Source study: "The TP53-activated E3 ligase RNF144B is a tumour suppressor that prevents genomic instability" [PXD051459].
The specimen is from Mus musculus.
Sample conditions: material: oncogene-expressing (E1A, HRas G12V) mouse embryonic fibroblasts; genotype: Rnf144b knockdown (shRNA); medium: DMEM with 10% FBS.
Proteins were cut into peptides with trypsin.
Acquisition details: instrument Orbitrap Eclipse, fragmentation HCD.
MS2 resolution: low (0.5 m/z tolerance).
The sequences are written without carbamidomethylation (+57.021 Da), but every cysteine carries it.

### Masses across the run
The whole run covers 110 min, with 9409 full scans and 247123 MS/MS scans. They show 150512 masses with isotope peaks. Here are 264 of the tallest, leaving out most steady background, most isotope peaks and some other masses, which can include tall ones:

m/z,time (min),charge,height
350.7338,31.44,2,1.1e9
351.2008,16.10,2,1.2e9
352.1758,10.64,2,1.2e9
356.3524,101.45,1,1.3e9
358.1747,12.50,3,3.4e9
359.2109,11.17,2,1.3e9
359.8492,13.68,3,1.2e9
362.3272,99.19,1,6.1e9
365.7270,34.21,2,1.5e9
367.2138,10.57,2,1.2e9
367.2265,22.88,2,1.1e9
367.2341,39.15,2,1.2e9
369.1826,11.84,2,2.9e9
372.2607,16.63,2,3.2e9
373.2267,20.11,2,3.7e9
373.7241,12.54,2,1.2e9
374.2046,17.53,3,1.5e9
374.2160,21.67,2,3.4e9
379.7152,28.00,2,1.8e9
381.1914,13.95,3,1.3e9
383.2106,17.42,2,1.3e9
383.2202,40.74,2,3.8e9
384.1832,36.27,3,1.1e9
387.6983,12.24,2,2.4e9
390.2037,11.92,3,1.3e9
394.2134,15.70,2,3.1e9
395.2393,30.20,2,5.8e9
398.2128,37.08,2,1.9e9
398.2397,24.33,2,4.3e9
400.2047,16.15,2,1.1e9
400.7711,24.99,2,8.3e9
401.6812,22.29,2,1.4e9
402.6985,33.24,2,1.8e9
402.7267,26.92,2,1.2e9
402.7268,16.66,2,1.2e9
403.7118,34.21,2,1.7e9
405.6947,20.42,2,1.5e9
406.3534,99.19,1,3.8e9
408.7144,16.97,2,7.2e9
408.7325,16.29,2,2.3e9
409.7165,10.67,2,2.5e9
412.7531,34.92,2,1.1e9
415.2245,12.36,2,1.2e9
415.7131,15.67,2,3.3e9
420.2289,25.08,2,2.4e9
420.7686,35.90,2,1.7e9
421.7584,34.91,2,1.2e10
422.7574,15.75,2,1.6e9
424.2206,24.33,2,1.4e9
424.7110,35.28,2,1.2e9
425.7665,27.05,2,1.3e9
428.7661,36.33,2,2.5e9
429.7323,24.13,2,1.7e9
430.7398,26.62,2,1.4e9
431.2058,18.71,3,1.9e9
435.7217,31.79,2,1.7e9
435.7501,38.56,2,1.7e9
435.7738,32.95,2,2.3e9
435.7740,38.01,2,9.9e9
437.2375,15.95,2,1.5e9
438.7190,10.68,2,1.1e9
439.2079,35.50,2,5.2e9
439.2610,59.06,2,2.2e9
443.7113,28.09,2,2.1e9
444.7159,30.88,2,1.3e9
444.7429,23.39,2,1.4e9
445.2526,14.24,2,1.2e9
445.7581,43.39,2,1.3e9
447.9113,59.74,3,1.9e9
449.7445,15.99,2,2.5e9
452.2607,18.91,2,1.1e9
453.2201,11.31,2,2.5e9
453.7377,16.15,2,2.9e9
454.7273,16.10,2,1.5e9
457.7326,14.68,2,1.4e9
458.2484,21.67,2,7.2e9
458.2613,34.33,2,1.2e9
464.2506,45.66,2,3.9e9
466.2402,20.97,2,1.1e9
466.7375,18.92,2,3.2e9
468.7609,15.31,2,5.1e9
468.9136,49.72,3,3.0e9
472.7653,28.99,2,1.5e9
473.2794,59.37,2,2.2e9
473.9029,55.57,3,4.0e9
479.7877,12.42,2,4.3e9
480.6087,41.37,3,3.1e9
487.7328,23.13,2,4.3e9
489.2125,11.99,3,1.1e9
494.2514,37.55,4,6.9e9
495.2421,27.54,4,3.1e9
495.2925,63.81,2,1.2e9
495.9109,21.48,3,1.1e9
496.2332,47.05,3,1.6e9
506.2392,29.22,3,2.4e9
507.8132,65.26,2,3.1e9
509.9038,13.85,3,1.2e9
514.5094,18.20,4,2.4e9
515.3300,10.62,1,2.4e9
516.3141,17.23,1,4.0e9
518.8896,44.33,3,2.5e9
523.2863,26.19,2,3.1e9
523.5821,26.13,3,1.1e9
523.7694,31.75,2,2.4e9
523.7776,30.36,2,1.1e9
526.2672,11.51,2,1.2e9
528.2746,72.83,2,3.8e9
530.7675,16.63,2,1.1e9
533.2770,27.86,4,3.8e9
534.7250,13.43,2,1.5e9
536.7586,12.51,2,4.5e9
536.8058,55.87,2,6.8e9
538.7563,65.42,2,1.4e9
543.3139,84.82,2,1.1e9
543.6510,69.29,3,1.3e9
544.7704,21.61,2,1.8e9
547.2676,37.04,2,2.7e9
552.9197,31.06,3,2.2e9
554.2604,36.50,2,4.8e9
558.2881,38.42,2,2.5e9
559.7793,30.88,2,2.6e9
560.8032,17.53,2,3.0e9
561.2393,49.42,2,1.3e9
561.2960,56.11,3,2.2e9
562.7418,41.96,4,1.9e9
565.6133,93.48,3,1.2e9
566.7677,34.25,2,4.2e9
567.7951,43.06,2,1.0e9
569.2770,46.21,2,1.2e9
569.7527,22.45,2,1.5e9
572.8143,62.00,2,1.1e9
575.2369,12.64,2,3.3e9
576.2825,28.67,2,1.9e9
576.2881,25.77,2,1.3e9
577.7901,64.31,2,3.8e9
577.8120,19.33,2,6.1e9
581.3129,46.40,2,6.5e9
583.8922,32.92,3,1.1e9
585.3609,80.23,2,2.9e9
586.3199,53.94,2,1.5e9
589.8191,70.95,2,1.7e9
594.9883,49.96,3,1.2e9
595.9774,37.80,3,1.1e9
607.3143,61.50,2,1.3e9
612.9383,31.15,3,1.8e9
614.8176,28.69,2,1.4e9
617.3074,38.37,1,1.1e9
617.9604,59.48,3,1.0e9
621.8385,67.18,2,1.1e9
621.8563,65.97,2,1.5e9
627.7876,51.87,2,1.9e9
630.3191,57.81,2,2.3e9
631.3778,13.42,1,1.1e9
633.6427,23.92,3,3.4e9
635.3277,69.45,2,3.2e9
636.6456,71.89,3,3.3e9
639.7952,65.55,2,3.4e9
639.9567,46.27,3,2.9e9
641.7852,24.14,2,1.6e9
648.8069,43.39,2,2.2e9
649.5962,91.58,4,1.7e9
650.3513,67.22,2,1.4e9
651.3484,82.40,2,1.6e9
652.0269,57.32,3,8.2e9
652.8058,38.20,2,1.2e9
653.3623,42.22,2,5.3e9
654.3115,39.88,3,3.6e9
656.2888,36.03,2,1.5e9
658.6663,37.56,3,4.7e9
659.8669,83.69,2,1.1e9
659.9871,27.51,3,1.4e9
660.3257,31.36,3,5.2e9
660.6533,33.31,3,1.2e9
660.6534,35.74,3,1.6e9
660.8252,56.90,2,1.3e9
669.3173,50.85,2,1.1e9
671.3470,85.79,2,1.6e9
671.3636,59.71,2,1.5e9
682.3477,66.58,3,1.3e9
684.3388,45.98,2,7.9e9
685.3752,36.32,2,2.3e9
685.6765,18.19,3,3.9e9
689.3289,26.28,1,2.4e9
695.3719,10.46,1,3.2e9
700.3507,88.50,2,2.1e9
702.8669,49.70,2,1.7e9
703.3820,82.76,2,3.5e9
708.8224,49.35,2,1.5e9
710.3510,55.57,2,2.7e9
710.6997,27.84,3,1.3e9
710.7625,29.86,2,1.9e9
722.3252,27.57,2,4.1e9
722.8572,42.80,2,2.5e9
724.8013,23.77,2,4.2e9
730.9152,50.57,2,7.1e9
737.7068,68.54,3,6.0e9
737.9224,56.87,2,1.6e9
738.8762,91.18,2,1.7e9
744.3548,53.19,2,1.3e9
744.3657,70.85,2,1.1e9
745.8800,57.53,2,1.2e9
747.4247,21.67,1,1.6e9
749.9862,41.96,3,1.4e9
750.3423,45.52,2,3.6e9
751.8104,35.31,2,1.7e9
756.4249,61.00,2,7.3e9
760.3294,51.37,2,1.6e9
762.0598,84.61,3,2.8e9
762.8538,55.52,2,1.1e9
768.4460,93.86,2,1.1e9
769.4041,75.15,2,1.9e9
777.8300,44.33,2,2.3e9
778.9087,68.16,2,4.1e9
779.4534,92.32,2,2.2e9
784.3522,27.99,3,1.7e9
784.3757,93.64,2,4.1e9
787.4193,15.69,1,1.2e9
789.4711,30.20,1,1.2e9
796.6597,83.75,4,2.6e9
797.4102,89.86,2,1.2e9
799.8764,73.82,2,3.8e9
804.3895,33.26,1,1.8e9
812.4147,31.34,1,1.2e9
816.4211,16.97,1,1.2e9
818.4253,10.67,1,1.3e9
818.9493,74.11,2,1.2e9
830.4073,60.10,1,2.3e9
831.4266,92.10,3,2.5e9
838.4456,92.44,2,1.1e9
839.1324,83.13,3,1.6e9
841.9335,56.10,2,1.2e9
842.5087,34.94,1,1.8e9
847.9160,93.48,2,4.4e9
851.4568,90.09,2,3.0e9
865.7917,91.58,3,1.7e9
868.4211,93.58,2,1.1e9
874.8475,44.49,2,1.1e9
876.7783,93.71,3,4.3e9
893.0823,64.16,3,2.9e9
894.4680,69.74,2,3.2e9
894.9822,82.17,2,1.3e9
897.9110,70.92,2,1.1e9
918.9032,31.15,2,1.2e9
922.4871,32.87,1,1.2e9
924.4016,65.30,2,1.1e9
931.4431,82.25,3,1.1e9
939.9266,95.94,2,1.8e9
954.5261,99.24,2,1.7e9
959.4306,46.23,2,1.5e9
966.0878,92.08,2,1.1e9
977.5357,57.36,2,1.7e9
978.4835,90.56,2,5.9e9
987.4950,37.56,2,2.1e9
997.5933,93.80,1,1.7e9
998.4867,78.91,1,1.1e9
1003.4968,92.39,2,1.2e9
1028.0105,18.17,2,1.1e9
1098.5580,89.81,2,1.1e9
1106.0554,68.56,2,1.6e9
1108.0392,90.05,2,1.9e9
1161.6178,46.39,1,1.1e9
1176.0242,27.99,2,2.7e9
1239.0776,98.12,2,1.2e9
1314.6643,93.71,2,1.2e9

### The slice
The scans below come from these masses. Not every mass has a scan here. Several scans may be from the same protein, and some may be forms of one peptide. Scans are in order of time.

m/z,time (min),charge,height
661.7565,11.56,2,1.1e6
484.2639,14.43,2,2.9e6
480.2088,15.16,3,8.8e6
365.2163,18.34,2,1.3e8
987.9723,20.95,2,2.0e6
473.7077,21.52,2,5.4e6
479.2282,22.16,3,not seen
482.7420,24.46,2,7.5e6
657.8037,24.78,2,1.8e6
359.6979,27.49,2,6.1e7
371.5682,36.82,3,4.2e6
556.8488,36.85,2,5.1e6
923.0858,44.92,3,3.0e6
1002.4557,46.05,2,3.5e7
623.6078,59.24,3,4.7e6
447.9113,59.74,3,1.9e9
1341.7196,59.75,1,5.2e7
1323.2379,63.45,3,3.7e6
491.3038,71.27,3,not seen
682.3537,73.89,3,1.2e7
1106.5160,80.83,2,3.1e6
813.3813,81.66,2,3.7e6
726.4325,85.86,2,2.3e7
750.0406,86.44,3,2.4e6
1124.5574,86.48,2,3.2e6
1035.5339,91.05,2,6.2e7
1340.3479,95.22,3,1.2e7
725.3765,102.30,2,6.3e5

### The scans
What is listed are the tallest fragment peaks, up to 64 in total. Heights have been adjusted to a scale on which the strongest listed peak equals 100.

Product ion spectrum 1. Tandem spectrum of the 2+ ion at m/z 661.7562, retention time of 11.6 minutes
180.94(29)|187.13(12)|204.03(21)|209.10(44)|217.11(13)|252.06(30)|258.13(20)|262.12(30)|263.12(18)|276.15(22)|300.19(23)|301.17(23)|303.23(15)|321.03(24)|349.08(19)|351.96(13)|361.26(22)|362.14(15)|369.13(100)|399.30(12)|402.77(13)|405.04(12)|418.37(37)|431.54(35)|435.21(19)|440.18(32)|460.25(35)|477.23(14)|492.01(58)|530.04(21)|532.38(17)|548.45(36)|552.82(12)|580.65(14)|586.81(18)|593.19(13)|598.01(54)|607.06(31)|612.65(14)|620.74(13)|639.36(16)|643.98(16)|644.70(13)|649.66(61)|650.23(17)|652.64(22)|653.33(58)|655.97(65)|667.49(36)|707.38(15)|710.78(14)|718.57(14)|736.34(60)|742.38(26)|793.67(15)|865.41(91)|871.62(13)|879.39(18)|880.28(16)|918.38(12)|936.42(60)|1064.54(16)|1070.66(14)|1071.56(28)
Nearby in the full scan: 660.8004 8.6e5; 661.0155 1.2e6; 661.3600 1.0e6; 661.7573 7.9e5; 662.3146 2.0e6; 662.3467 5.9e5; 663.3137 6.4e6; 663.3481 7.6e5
Ranking: {"EPCAEEDSEEK": "99%"}
Annotated peaks: y2 at 276.15 | y6 at 736.34 | y7 at 865.41 | y8 at 936.42 | b8 at 918.38 | y2-H2O at 258.13 | b2-H2O at 209.10 | b3-H2O at 369.13 | b4-H2O at 440.18 | precursor-H2O^2 at 652.64

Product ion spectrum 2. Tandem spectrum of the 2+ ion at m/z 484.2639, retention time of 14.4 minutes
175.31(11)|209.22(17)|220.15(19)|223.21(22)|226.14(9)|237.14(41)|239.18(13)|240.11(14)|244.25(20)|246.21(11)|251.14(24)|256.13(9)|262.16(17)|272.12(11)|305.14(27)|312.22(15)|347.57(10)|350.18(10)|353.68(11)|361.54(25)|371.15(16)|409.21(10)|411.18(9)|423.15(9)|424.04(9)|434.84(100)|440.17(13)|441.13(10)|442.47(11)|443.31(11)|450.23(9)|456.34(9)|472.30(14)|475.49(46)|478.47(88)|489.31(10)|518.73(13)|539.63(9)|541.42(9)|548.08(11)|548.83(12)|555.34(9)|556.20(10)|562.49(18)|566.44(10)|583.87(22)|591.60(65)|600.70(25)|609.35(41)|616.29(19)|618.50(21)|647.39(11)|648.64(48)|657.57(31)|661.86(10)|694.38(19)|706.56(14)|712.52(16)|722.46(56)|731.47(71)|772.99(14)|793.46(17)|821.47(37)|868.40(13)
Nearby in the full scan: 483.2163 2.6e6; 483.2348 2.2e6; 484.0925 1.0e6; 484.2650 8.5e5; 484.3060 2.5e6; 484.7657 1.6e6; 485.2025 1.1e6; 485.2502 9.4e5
Ranking: {"VHLEQVDK": "99%"}
Annotated peaks: y2 at 262.16 | y4 at 489.31 | y5 at 618.50 | y6 at 731.47 | y7 at 868.40 | y7^2 at 434.84 | b2 at 237.14 | b3 at 350.18 | b7 at 821.47 | y4-NH3 at 472.30 | a2 at 209.22 | precursor-H2O^2 at 475.49

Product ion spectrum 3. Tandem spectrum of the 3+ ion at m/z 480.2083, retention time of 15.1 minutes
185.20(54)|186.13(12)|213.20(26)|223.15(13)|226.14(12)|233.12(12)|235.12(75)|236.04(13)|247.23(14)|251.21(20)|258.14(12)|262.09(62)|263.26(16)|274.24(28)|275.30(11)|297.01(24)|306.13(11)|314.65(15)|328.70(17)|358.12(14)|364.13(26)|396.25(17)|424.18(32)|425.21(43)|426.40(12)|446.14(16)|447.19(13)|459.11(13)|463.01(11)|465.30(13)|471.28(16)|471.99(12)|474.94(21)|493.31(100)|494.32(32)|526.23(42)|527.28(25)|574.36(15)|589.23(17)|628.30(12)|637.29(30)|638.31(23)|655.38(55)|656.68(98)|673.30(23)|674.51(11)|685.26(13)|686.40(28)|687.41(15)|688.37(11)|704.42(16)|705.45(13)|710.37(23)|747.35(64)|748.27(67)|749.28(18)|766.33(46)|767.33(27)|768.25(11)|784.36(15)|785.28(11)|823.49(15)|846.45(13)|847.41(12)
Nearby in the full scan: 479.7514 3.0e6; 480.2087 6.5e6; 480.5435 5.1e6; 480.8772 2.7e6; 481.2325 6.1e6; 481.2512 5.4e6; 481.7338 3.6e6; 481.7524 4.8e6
Ranking: {"PHEEYQETYDK": "99%"}
Annotated peaks: y2 at 262.09 | y3 at 425.21 | y4 at 526.23 | y5 at 655.38 | b2 at 235.12 | b3 at 364.13 | b4 at 493.31 | b4^2 at 247.23 | b6 at 784.36 | b9^2 at 589.23 | b6-H2O or y6-NH3 at 766.33 | y3 13C at 426.40 | b4 13C at 494.32

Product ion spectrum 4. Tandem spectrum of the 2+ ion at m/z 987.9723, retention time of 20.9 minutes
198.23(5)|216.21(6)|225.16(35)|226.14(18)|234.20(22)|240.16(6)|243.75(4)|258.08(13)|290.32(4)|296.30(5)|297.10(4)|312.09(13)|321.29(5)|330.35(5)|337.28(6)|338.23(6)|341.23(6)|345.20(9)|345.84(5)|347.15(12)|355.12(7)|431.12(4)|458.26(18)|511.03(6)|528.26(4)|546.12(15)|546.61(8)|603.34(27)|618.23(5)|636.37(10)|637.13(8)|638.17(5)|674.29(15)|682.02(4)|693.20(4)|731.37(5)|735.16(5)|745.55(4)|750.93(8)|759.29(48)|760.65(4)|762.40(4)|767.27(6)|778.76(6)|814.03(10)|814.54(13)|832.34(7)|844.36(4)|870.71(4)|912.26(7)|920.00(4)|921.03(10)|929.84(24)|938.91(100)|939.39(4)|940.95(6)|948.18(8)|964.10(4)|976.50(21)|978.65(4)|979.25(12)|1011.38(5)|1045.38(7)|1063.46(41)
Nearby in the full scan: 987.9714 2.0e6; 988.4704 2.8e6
Ranking: {"LSEQPQSAASGSSAAGPSQSK": "99%"}
Annotated peaks: y2 at 234.20 | y6 at 603.34 | y7 at 674.29 | y8 at 745.55 | y9 at 832.34 | y11 at 976.50 | y12 at 1063.46 | y17^2 at 759.29 | b4 at 458.26 | y2-H2O at 216.21 | y3-NH3 at 345.20 | y5-H2O at 528.26 | b3-H2O at 312.09 | y18-H2O^2 or y9-H2O at 814.54 | precursor-H2O^2 at 979.25

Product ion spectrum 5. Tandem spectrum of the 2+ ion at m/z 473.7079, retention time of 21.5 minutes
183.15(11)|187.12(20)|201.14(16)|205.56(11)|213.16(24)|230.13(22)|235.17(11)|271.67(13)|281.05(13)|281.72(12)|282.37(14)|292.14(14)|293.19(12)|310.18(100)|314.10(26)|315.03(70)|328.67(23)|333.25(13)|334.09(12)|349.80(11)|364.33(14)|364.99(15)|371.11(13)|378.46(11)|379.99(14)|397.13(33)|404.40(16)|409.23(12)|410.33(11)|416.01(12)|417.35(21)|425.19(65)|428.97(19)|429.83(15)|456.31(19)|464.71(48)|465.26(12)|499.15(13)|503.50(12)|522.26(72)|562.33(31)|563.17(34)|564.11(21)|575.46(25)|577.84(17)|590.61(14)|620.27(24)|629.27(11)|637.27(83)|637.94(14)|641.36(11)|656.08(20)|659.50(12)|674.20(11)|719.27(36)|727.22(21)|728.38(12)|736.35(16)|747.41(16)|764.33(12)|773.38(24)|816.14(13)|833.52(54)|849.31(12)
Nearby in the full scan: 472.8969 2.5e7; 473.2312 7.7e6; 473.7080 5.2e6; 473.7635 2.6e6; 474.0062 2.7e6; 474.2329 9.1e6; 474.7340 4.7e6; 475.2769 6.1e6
Ranking: {"[+42.0106]-MNHPDYK": "99%"}
Annotated peaks: y2 at 310.18 | y4 at 522.26 | y6 at 773.38 | b5 at 637.27 | y2-H2O at 292.14 | y5-H2O at 641.36 | b5-NH3 at 620.27 | a3 at 397.13 | y3 or b3 at 425.19 | precursor-H2O^2 at 464.71

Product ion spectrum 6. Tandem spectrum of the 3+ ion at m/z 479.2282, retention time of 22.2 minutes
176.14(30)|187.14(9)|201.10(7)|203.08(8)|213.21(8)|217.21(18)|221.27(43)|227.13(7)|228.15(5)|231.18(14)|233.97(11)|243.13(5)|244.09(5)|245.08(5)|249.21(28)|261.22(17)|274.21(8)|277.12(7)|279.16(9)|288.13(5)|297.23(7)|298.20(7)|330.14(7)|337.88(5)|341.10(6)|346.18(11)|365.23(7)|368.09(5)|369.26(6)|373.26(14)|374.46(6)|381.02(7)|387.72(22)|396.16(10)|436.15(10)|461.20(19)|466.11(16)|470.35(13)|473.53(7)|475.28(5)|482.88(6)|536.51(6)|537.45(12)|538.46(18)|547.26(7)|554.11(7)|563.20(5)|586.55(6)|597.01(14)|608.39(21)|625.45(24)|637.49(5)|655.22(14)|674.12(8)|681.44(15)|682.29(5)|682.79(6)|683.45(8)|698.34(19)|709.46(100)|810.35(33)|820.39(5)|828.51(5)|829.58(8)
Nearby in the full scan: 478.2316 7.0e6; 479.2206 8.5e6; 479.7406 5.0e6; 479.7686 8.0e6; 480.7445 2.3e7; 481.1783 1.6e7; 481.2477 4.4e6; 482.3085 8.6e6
Ranking: {"ADGVEEHPEVPEK": "99%"}
Annotated peaks: y3 at 373.26 | y6 at 698.34 | y9^2 at 547.26 | y10^2 at 597.01 | y11^2 at 625.45 | y12^2 at 682.79 | b2 at 187.14 | b3 at 244.09 | y9-H2O^2 at 538.46

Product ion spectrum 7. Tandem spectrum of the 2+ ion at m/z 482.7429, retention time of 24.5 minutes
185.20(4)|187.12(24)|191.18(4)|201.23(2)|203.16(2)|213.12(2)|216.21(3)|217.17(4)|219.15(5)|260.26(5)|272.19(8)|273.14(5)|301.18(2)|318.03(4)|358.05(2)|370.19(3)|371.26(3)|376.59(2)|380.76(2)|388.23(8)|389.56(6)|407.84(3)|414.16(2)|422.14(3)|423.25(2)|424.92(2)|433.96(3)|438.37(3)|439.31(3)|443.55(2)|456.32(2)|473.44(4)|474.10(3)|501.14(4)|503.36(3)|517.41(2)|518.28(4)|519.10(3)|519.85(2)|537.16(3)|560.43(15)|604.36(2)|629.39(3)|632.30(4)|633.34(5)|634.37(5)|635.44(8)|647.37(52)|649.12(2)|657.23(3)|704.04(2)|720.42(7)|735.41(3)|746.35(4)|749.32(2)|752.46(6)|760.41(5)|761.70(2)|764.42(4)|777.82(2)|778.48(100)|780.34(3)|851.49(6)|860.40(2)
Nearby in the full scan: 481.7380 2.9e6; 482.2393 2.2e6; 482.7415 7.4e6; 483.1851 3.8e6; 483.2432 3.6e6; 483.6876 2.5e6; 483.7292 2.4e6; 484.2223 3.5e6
Ranking: {"SVMSGDQLK": "99%"}
Annotated peaks: y2 at 260.26 | y3 at 388.23 | y4 at 503.36 | y5 at 560.43 | y6 at 647.37 | y7 at 778.48 | b2 at 187.12 | y3-NH3 at 371.26 | y6-H2O at 629.39 | y7-H2O at 760.41

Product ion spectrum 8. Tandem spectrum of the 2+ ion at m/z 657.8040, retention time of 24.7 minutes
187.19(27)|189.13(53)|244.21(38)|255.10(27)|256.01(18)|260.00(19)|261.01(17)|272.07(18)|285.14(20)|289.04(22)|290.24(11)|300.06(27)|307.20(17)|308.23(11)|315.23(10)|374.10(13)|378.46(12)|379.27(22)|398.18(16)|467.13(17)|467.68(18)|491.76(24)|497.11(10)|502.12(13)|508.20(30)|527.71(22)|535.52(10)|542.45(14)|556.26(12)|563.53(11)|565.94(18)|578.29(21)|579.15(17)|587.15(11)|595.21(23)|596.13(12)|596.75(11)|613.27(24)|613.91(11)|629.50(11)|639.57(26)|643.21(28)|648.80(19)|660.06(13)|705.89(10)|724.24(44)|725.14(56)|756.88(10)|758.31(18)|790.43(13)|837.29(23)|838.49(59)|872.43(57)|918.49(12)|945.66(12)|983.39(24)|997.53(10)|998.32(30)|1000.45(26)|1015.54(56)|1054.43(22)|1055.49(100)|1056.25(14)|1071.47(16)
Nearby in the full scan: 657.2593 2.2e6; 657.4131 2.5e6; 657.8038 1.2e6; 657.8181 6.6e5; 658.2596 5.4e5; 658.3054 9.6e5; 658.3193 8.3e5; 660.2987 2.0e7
Ranking: {"SVGAQNDTYTMK": "99%"}
Annotated peaks: y3 at 379.27 | y4 at 542.45 | y6 at 758.31 | y7 at 872.43 | y8 at 1000.45 | y9 at 1071.47 | b2 at 187.19 | b3 at 244.21 | b4 at 315.23 | b9-H2O at 918.49 | precursor-H2O^2 at 648.80

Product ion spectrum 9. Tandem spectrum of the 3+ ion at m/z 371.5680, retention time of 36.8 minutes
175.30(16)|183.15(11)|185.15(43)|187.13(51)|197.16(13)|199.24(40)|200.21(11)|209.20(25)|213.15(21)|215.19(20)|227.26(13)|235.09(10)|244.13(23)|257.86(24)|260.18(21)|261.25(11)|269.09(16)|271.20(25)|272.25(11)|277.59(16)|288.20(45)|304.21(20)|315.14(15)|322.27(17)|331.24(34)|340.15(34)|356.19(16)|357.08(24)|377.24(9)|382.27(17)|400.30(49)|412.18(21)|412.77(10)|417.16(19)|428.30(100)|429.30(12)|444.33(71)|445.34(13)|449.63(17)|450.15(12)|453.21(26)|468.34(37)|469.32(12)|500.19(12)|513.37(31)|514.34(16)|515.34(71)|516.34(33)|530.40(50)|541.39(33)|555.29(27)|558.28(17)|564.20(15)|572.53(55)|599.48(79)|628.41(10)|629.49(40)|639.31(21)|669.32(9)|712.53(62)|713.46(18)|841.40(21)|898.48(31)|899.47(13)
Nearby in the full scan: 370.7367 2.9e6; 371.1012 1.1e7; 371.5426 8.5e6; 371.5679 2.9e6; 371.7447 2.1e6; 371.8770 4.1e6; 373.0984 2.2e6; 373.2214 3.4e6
Ranking: {"RGTLIQGVLR": "98%"}
Annotated peaks: y2 at 288.20 | y4 at 444.33 | b3 at 315.14 | b4 at 428.30 | b5 at 541.39 | b2-NH3 at 197.16 | b5^2 or y2-NH3 at 271.20 | b4 13C at 429.30 | y4 13C at 445.34

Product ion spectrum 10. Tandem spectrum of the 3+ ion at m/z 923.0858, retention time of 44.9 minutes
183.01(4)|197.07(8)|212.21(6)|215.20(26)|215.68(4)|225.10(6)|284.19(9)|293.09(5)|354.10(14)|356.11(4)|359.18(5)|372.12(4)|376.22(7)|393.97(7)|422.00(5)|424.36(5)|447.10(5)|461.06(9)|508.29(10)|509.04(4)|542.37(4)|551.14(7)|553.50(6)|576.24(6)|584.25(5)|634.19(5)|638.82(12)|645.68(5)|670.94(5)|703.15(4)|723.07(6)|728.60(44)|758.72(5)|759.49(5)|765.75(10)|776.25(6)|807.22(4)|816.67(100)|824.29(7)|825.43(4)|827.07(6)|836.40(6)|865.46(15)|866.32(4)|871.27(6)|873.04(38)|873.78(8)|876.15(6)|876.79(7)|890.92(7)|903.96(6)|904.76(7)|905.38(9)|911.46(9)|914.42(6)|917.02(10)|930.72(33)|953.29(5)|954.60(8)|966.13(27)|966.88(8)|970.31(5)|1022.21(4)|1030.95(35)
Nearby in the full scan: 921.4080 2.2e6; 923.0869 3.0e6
Ranking: {"EIEATYEADIPEEGCGHHPLQQSR picked at isotope +1": "90%"}
Annotated peaks: y6 at 728.60 | y7 at 865.46 | y14^2 at 816.67 | y15^2 at 873.04 | y16^2 at 930.72 | y17^2 at 966.13 | y18^2 at 1030.95 | b7 at 836.40 | b2-H2O at 225.10 | a2 at 215.20 | b3-H2O or b6^2 at 354.10 | b14-H2O^2 or b14-NH3^2 at 765.75 | precursor-H2O^3 at 917.02 | y7 13C at 866.32

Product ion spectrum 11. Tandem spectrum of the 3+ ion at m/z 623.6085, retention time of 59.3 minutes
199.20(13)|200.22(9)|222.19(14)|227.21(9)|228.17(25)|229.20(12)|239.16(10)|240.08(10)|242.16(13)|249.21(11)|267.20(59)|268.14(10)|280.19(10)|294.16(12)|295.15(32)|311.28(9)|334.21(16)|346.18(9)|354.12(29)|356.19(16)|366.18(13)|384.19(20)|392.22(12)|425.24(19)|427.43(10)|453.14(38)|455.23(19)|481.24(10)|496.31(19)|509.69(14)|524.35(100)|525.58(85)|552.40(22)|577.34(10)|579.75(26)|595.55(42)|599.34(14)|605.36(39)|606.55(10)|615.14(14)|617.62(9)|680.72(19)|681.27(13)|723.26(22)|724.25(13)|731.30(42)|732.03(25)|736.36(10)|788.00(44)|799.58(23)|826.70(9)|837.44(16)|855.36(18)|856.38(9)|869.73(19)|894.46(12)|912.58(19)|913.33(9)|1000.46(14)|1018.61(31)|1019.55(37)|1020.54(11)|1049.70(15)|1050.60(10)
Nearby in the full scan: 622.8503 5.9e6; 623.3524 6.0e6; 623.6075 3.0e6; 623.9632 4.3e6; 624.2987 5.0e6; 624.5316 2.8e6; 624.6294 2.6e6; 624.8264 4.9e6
Ranking: {"MYITCAEYTHFYGGR": "99%"}
Annotated peaks: y5 at 599.34 | y6 at 736.36 | y7 at 837.44 | y8 at 1000.46 | y11^2 at 680.72 | y12^2 at 731.30 | y13^2 at 788.00 | y14^2 at 869.73 | b2 at 295.15 | a2 at 267.20

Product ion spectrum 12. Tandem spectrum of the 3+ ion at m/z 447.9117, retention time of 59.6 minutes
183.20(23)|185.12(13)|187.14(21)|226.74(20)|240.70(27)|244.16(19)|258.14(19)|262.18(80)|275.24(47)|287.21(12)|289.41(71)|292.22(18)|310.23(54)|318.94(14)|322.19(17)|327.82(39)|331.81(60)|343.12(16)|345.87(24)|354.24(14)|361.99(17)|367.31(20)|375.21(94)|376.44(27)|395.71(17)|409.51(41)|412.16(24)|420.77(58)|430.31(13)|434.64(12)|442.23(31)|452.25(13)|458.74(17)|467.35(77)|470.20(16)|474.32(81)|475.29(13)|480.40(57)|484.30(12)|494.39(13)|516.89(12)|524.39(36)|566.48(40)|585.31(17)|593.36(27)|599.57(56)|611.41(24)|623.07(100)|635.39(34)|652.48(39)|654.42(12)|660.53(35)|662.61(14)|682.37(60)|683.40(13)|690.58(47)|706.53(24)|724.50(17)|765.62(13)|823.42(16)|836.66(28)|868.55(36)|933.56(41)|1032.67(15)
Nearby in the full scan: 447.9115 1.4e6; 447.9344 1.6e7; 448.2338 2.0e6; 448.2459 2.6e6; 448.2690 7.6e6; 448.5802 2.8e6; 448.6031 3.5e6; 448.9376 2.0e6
Ranking: {"PPGASNQPLLGYK": "99%"}
Annotated peaks: y2 at 310.23 | y3 at 367.31 | y4 at 480.40 | y5 at 593.36 | y6 at 690.58 | y6^2 at 345.87 | y12^2 at 623.07 | b6 at 524.39 | b7 at 652.48 | b8^2 at 375.21 | b11 at 1032.67 | b11^2 at 516.89 | precursor-H2O^3 at 442.23

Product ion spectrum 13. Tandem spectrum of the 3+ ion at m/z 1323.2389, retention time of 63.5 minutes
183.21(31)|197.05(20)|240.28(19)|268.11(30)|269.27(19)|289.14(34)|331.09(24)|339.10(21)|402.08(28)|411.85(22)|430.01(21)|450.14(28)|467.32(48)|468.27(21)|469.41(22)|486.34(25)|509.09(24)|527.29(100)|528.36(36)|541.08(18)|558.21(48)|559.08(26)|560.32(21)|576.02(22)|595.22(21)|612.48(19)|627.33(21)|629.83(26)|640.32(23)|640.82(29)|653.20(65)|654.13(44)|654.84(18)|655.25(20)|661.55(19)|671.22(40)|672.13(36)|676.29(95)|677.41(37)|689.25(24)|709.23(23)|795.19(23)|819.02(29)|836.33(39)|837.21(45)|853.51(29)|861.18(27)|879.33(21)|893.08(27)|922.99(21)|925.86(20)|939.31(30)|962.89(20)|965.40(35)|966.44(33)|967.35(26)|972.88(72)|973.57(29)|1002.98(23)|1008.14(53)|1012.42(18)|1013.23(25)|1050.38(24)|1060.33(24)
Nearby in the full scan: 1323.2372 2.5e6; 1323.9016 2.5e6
Ranking: {"EGTCQLGDQCCYSHSPAAPVASGDIPIEECPETTTK picked at isotope +2": "90%"}
Annotated peaks: y4 at 450.14 | y6 at 676.29 | y7 at 836.33 | y8 at 965.40 | y18^2 at 972.88 | y19^2 at 1008.14 | b5 at 576.02 | b6 at 689.25 | b8 at 861.18 | b19^2 at 1060.33 | y3-H2O at 331.09 | b4-H2O at 430.01 | b5-H2O at 558.21 | b6-H2O at 671.22 | b18-H2O^2 at 1002.98 | y6 13C at 677.41

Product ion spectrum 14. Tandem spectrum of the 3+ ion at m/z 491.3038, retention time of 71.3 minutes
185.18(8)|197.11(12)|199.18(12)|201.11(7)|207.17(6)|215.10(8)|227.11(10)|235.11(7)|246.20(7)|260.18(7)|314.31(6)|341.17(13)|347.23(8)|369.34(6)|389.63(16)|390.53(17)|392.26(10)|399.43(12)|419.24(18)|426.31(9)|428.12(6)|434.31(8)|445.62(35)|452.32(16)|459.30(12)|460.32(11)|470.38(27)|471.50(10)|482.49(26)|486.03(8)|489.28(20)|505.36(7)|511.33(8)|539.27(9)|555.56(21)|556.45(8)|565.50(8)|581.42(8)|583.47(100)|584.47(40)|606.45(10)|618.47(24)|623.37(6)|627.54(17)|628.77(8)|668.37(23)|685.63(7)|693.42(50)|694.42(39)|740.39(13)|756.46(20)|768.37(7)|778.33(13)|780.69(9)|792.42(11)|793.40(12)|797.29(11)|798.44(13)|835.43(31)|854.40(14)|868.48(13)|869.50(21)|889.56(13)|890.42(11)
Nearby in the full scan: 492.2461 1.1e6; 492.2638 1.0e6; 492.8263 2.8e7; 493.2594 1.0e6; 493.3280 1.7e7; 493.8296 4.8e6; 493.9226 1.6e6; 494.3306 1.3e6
Ranking: {"RLVTLPVSFAQLK": "99%"}
Annotated peaks: y2 at 260.18 | y4 at 459.30 | y5 at 606.45 | y6 at 693.42 | y6^2 at 347.23 | y7 at 792.42 | y8 at 889.56 | y8^2 at 445.62 | b3 at 369.34 | b3^2 at 185.18 | b4 at 470.38 | b5 at 583.47 | b7^2 at 390.53 | b4-H2O at 452.32 | b5-H2O at 565.50 | b6^2 or a3 at 341.17 | b4 13C at 471.50 | b5 13C at 584.47

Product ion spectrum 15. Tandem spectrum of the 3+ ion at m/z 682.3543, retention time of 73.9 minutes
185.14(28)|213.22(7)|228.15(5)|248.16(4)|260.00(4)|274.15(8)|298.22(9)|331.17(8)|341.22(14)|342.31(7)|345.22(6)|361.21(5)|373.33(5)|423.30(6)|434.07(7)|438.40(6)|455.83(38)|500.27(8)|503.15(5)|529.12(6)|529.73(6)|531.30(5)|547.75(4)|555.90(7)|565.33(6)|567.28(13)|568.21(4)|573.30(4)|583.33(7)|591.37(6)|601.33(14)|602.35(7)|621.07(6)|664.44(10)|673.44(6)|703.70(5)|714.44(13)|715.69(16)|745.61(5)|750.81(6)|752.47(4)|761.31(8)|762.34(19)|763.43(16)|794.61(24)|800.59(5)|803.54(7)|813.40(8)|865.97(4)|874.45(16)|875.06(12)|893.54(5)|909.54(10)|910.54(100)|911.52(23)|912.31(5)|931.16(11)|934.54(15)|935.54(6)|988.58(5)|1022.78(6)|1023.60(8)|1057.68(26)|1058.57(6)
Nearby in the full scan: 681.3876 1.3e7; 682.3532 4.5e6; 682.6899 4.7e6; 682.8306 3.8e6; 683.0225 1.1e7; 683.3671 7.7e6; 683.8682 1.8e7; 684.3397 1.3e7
Ranking: {"LALCSADSVAFPVLTHSTR": "99%"}
Annotated peaks: y4 at 500.27 | y5 at 601.33 | y6 at 714.44 | y7 at 813.40 | y8 at 910.54 | y8^2 at 455.83 | y9 at 1057.68 | y13^2 at 715.69 | y15^2 at 794.61 | y16^2 at 874.45 | y17^2 at 931.16 | b2 at 185.14 | b3 at 298.22 | b10 at 988.58 | y3-H2O at 345.22 | y8-NH3 at 893.54 | y5 13C at 602.35 | y8 13C at 911.52 | y9 13C at 1058.57

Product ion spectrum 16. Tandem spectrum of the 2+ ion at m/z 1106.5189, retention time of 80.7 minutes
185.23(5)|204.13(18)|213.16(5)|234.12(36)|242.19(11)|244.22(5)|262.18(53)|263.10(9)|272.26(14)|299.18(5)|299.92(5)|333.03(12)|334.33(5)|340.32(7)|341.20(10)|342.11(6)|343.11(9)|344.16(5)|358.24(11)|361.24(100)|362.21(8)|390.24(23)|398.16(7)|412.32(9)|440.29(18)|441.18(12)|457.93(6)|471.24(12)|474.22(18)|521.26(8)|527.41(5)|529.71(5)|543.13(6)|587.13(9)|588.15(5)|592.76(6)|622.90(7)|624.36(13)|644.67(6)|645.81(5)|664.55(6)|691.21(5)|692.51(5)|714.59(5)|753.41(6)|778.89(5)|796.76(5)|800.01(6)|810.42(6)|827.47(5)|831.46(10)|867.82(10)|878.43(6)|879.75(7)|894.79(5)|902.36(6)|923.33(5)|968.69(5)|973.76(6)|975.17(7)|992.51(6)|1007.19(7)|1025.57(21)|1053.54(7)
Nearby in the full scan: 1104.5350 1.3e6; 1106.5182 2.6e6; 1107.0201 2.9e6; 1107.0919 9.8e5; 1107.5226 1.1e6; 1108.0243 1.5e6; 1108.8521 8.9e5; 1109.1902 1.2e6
Ranking: {"NFVIQGGDPTGTGTGGESFWGK": "99%"}
Annotated peaks: y2 at 204.13 | y3 at 390.24 | y5 at 624.36 | y6 at 753.41 | y7 at 810.42 | y10 at 1025.57 | b2 at 262.18 | b3 at 361.24 | b4 at 474.22 | b8 at 831.46 | b2-H2O at 244.22 | b3-H2O at 343.11 | a2 at 234.12 | b3 13C at 362.21

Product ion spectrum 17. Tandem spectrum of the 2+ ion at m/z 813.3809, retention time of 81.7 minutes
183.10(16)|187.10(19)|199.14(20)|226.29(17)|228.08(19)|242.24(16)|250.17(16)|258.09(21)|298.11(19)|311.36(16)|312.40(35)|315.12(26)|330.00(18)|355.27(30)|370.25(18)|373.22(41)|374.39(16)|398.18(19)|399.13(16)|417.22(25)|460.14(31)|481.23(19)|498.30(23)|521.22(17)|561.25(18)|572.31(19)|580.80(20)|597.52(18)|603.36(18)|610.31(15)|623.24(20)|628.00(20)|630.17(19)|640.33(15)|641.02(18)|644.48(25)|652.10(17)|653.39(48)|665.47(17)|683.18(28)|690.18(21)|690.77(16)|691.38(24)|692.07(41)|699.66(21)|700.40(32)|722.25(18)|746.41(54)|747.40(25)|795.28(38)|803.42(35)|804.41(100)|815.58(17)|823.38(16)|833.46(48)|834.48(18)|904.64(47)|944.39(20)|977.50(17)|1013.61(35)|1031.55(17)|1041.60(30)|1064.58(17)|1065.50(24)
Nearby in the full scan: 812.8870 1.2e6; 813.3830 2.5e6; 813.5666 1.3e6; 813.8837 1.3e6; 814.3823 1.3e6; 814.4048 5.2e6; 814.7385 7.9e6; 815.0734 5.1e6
Ranking: {"[-17.0265]-QQDETHTLESWLR": "99%"}
Annotated peaks: y4 at 561.25 | y6 at 803.42 | y7 at 904.64 | y8 at 1041.60 | b3 at 355.27 | b6 at 722.25 | b7 at 823.38 | b9 at 1065.50 | precursor-H2O^2 at 804.41

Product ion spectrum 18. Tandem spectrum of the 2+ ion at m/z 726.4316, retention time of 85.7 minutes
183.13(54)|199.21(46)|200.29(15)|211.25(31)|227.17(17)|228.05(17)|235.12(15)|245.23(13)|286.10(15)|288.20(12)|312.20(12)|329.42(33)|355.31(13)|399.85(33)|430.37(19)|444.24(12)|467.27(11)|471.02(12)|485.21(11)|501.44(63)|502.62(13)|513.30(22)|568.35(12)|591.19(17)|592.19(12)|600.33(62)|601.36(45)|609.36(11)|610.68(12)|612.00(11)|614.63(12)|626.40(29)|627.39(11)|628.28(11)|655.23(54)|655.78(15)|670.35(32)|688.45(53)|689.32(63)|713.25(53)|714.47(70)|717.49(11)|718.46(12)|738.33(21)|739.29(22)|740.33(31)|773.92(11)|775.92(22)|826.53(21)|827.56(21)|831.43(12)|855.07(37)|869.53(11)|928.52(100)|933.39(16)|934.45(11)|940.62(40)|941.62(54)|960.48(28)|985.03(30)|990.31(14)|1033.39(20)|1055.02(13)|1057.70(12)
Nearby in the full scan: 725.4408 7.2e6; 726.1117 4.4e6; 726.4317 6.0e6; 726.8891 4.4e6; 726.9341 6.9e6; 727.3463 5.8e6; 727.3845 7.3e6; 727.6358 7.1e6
Ranking: {"LLN[+0.9840]GINIIVATPGR": "85%", "LLNGIN[+0.9840]IIVATPGR": "15%"}
Localization is not certain.
Annotated peaks, assuming the first: y3 at 329.42 | y4 at 430.37 | y5 at 501.44 | y6 at 600.33 | y7 at 713.25 | y8 at 826.53 | y9 at 940.62 | y9^2 at 471.02 | y13^2 at 670.35 | b2 at 227.17 | b6 at 626.40 | b7 at 739.29 | y3-NH3 at 312.20 | b6-NH3 at 609.36 | a2 at 199.21 | precursor-H2O^2 at 717.49 | y5 13C at 502.62 | b6 13C at 627.39

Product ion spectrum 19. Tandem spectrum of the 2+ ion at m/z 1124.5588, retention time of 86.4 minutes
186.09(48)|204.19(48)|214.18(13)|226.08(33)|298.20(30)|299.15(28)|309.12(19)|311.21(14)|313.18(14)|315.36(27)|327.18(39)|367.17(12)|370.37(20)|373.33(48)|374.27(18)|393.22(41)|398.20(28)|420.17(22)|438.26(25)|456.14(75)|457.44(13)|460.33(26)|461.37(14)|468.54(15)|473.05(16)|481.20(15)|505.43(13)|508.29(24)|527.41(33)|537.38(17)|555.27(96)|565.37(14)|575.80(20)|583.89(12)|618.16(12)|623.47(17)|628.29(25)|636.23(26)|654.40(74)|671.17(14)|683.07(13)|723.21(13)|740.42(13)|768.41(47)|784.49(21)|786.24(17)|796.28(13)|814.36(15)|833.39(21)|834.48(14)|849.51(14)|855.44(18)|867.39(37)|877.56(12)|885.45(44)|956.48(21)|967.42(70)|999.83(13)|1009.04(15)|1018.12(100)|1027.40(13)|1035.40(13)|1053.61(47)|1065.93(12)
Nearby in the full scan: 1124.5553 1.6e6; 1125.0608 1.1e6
Ranking: {"NVPAGTEVVCAPPTAYIDFAR": "99%"}
Annotated peaks: y3 at 393.22 | y4 at 508.29 | y6 at 784.49 | y7 at 855.44 | y8 at 956.48 | y9 at 1053.61 | y10^2 at 575.80 | y19^2 at 1018.12 | b2 at 214.18 | b3 at 311.21 | b8 at 768.41 | b9 at 867.39 | b10 at 1027.40 | b9-H2O at 849.51 | a2 at 186.09 | a8 at 740.42

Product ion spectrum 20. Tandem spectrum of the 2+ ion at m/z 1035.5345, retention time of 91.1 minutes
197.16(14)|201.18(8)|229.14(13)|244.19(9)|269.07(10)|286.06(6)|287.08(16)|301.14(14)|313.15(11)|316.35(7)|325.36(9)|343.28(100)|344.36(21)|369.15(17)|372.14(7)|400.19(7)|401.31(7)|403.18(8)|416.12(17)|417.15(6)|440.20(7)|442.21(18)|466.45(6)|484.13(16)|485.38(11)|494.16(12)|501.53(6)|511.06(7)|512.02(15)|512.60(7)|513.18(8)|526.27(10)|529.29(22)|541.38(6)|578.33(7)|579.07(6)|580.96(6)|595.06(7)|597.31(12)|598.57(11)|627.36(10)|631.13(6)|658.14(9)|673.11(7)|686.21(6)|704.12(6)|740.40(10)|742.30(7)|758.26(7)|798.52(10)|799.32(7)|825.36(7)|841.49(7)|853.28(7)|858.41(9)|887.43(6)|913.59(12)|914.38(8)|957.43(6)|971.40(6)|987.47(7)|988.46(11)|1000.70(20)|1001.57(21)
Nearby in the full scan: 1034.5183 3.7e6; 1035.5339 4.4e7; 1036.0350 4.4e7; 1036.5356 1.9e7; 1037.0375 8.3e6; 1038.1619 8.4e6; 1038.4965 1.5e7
Ranking: {"LDGNELDLSLSDLNEVPVK": "99%"}
Annotated peaks: y3 at 343.28 | y4 at 442.21 | y7 at 798.52 | y8 at 913.59 | y9 at 1000.70 | b2 at 229.14 | b3 at 286.06 | b4 at 400.19 | b5 at 529.29 | b9 at 957.43 | y3-H2O at 325.36 | b7-NH3 at 740.40 | a2 at 201.18 | a4 at 372.14 | y7 13C at 799.32

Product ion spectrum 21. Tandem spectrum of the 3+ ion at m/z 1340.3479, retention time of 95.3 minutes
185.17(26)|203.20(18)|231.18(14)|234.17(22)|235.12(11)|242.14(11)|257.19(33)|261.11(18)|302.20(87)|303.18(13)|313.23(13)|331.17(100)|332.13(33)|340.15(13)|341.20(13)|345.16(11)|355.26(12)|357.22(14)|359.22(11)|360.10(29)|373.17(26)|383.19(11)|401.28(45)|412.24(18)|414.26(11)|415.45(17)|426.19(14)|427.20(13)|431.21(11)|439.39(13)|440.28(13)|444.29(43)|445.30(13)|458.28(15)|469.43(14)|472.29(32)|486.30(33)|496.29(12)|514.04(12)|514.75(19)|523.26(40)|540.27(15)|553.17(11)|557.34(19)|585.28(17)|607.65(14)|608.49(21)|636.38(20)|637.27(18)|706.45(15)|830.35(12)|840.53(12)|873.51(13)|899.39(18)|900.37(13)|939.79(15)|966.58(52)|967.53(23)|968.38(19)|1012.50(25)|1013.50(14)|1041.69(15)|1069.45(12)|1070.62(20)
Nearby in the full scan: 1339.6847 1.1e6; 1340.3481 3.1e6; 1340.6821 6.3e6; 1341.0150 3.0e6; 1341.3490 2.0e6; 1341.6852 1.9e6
Ranking: {"GIMVLAGDTLPIEVYCHLPVLCEDQNLPYVYIPSK picked at isotope +2": "90%"}
Annotated peaks: y2 at 234.17 | y3 at 331.17 | y4 at 444.29 | y6 at 706.45 | y8 at 966.58 | b3 at 302.20 | b4 at 401.28 | b6 at 585.28 | y3-H2O at 313.23 | b5-H2O at 496.29 | a6 at 557.34 | a5 or b10^2 at 486.30 | y4 13C at 445.30 | y8 13C at 967.53

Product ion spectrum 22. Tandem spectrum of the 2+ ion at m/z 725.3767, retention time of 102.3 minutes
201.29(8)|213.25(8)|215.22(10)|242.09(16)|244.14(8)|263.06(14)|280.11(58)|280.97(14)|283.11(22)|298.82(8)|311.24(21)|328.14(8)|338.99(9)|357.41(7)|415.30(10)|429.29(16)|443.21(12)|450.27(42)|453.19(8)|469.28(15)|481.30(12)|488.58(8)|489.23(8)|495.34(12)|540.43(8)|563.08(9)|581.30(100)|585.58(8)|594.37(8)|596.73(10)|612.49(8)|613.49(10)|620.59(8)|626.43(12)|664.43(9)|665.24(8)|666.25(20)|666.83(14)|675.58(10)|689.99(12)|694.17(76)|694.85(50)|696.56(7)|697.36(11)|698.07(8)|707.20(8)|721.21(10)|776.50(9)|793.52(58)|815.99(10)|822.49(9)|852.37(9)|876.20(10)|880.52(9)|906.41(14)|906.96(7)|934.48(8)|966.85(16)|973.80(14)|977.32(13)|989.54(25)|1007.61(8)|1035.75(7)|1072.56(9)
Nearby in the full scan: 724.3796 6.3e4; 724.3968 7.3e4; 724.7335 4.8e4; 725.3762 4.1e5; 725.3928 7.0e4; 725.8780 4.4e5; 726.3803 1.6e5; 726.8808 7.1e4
Ranking: {"[-17.0265]-QPIQMIVLTYFN": "99%"}
Annotated peaks: y2 at 280.11 | y3 at 443.21 | b4 at 450.27 | b5 at 581.30 | b6 at 694.17 | b7 at 793.52 | b8 at 906.41 | b9 at 1007.61 | y2-NH3 at 263.06 | b7-NH3 at 776.50 | b9-H2O at 989.54

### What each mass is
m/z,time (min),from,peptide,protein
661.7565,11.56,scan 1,EPCAEEDSEEK,Mdm2
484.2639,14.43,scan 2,VHLEQVDK,Unk
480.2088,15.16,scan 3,PHEEYQETYDK,Nhp2
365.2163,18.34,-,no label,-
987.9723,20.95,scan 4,LSEQPQSAASGSSAAGPSQSK,Smarcal1
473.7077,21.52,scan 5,[+42.0106]-MNHPDYK,Dis3l2
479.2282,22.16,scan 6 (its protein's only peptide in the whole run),ADGVEEHPEVPEK,Tti2 (rests on one peptide)
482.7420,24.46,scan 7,SVMSGDQLK,Gapvd1
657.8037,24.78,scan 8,SVGAQNDTYTMK,Mdm2
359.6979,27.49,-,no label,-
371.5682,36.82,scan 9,RGTLIQGVLR,Dis3l2
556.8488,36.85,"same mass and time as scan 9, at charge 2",RGTLIQGVLR,Dis3l2
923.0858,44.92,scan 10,EIEATYEADIPEEGCGHHPLQQSR picked at isotope +1,Dis3l2
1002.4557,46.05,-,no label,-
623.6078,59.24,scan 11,MYITCAEYTHFYGGR,Ppil2
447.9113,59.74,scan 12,PPGASNQPLLGYK,Smarcal1
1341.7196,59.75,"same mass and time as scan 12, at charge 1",PPGASNQPLLGYK,Smarcal1
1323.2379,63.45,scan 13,EGTCQLGDQCCYSHSPAAPVASGDIPIEECPETTTK picked at isotope +2,Trmt1
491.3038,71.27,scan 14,RLVTLPVSFAQLK,Lrrc59
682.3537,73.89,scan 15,LALCSADSVAFPVLTHSTR,Gapvd1
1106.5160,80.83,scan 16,NFVIQGGDPTGTGTGGESFWGK,Ppil2
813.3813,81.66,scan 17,[-17.0265]-QQDETHTLESWLR,Tex10
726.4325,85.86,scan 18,LLN[+0.9840]GINIIVATPGR (site uncertain),Ddx18
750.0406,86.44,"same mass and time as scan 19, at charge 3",NVPAGTEVVCAPPTAYIDFAR,Tpi1
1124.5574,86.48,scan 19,NVPAGTEVVCAPPTAYIDFAR,Tpi1
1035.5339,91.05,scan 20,LDGNELDLSLSDLNEVPVK,Lrrc59
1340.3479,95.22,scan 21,GIMVLAGDTLPIEVYCHLPVLCEDQNLPYVYIPSK picked at isotope +2,Nhp2
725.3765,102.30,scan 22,[-17.0265]-QPIQMIVLTYFN,Mdm2

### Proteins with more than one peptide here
- Scans 1, 8 and 22: 3 peptides of E3 ubiquitin-protein ligase Mdm2 (Mdm2, P23804). These scans cover residues 40-51, 370-380 and 478-489 of its 489 residues.
- Scans 3 and 21: 2 peptides of H/ACA ribonucleoprotein complex subunit 2 (Nhp2, Q9CRB2). These scans cover residues 77-111 and 131-141 of its 153 residues.
- Scans 4 and 12: 2 peptides of SWI/SNF-related matrix-associated actin-dependent regulator of chromatin subfamily A-like protein 1 (Smarcal1, Q8BJL0). These scans cover residues 28-48 and 119-131 of its 910 residues.
- Scans 5, 9 and 10: 3 peptides of DIS3-like exonuclease 2 (Dis3l2, Q8CI75). These scans cover residues 1-7, 65-74 and 132-155 of its 870 residues.
- Scans 7 and 15: 2 peptides of GTPase-activating protein and VPS9 domain-containing protein 1 (Gapvd1, Q6PAR5). These scans cover residues 423-431 and 1106-1124 of its 1458 residues.
- Scans 11 and 16: 2 peptides of RING-type E3 ubiquitin-protein ligase PPIL2 (Ppil2, Q9D787). These scans cover residues 11-25 and 327-348 of its 521 residues.
- Scans 14 and 20: 2 peptides of Leucine-rich repeat-containing protein 59 (Lrrc59, Q922Q8). These scans cover residues 15-33 and 96-108 of its 307 residues.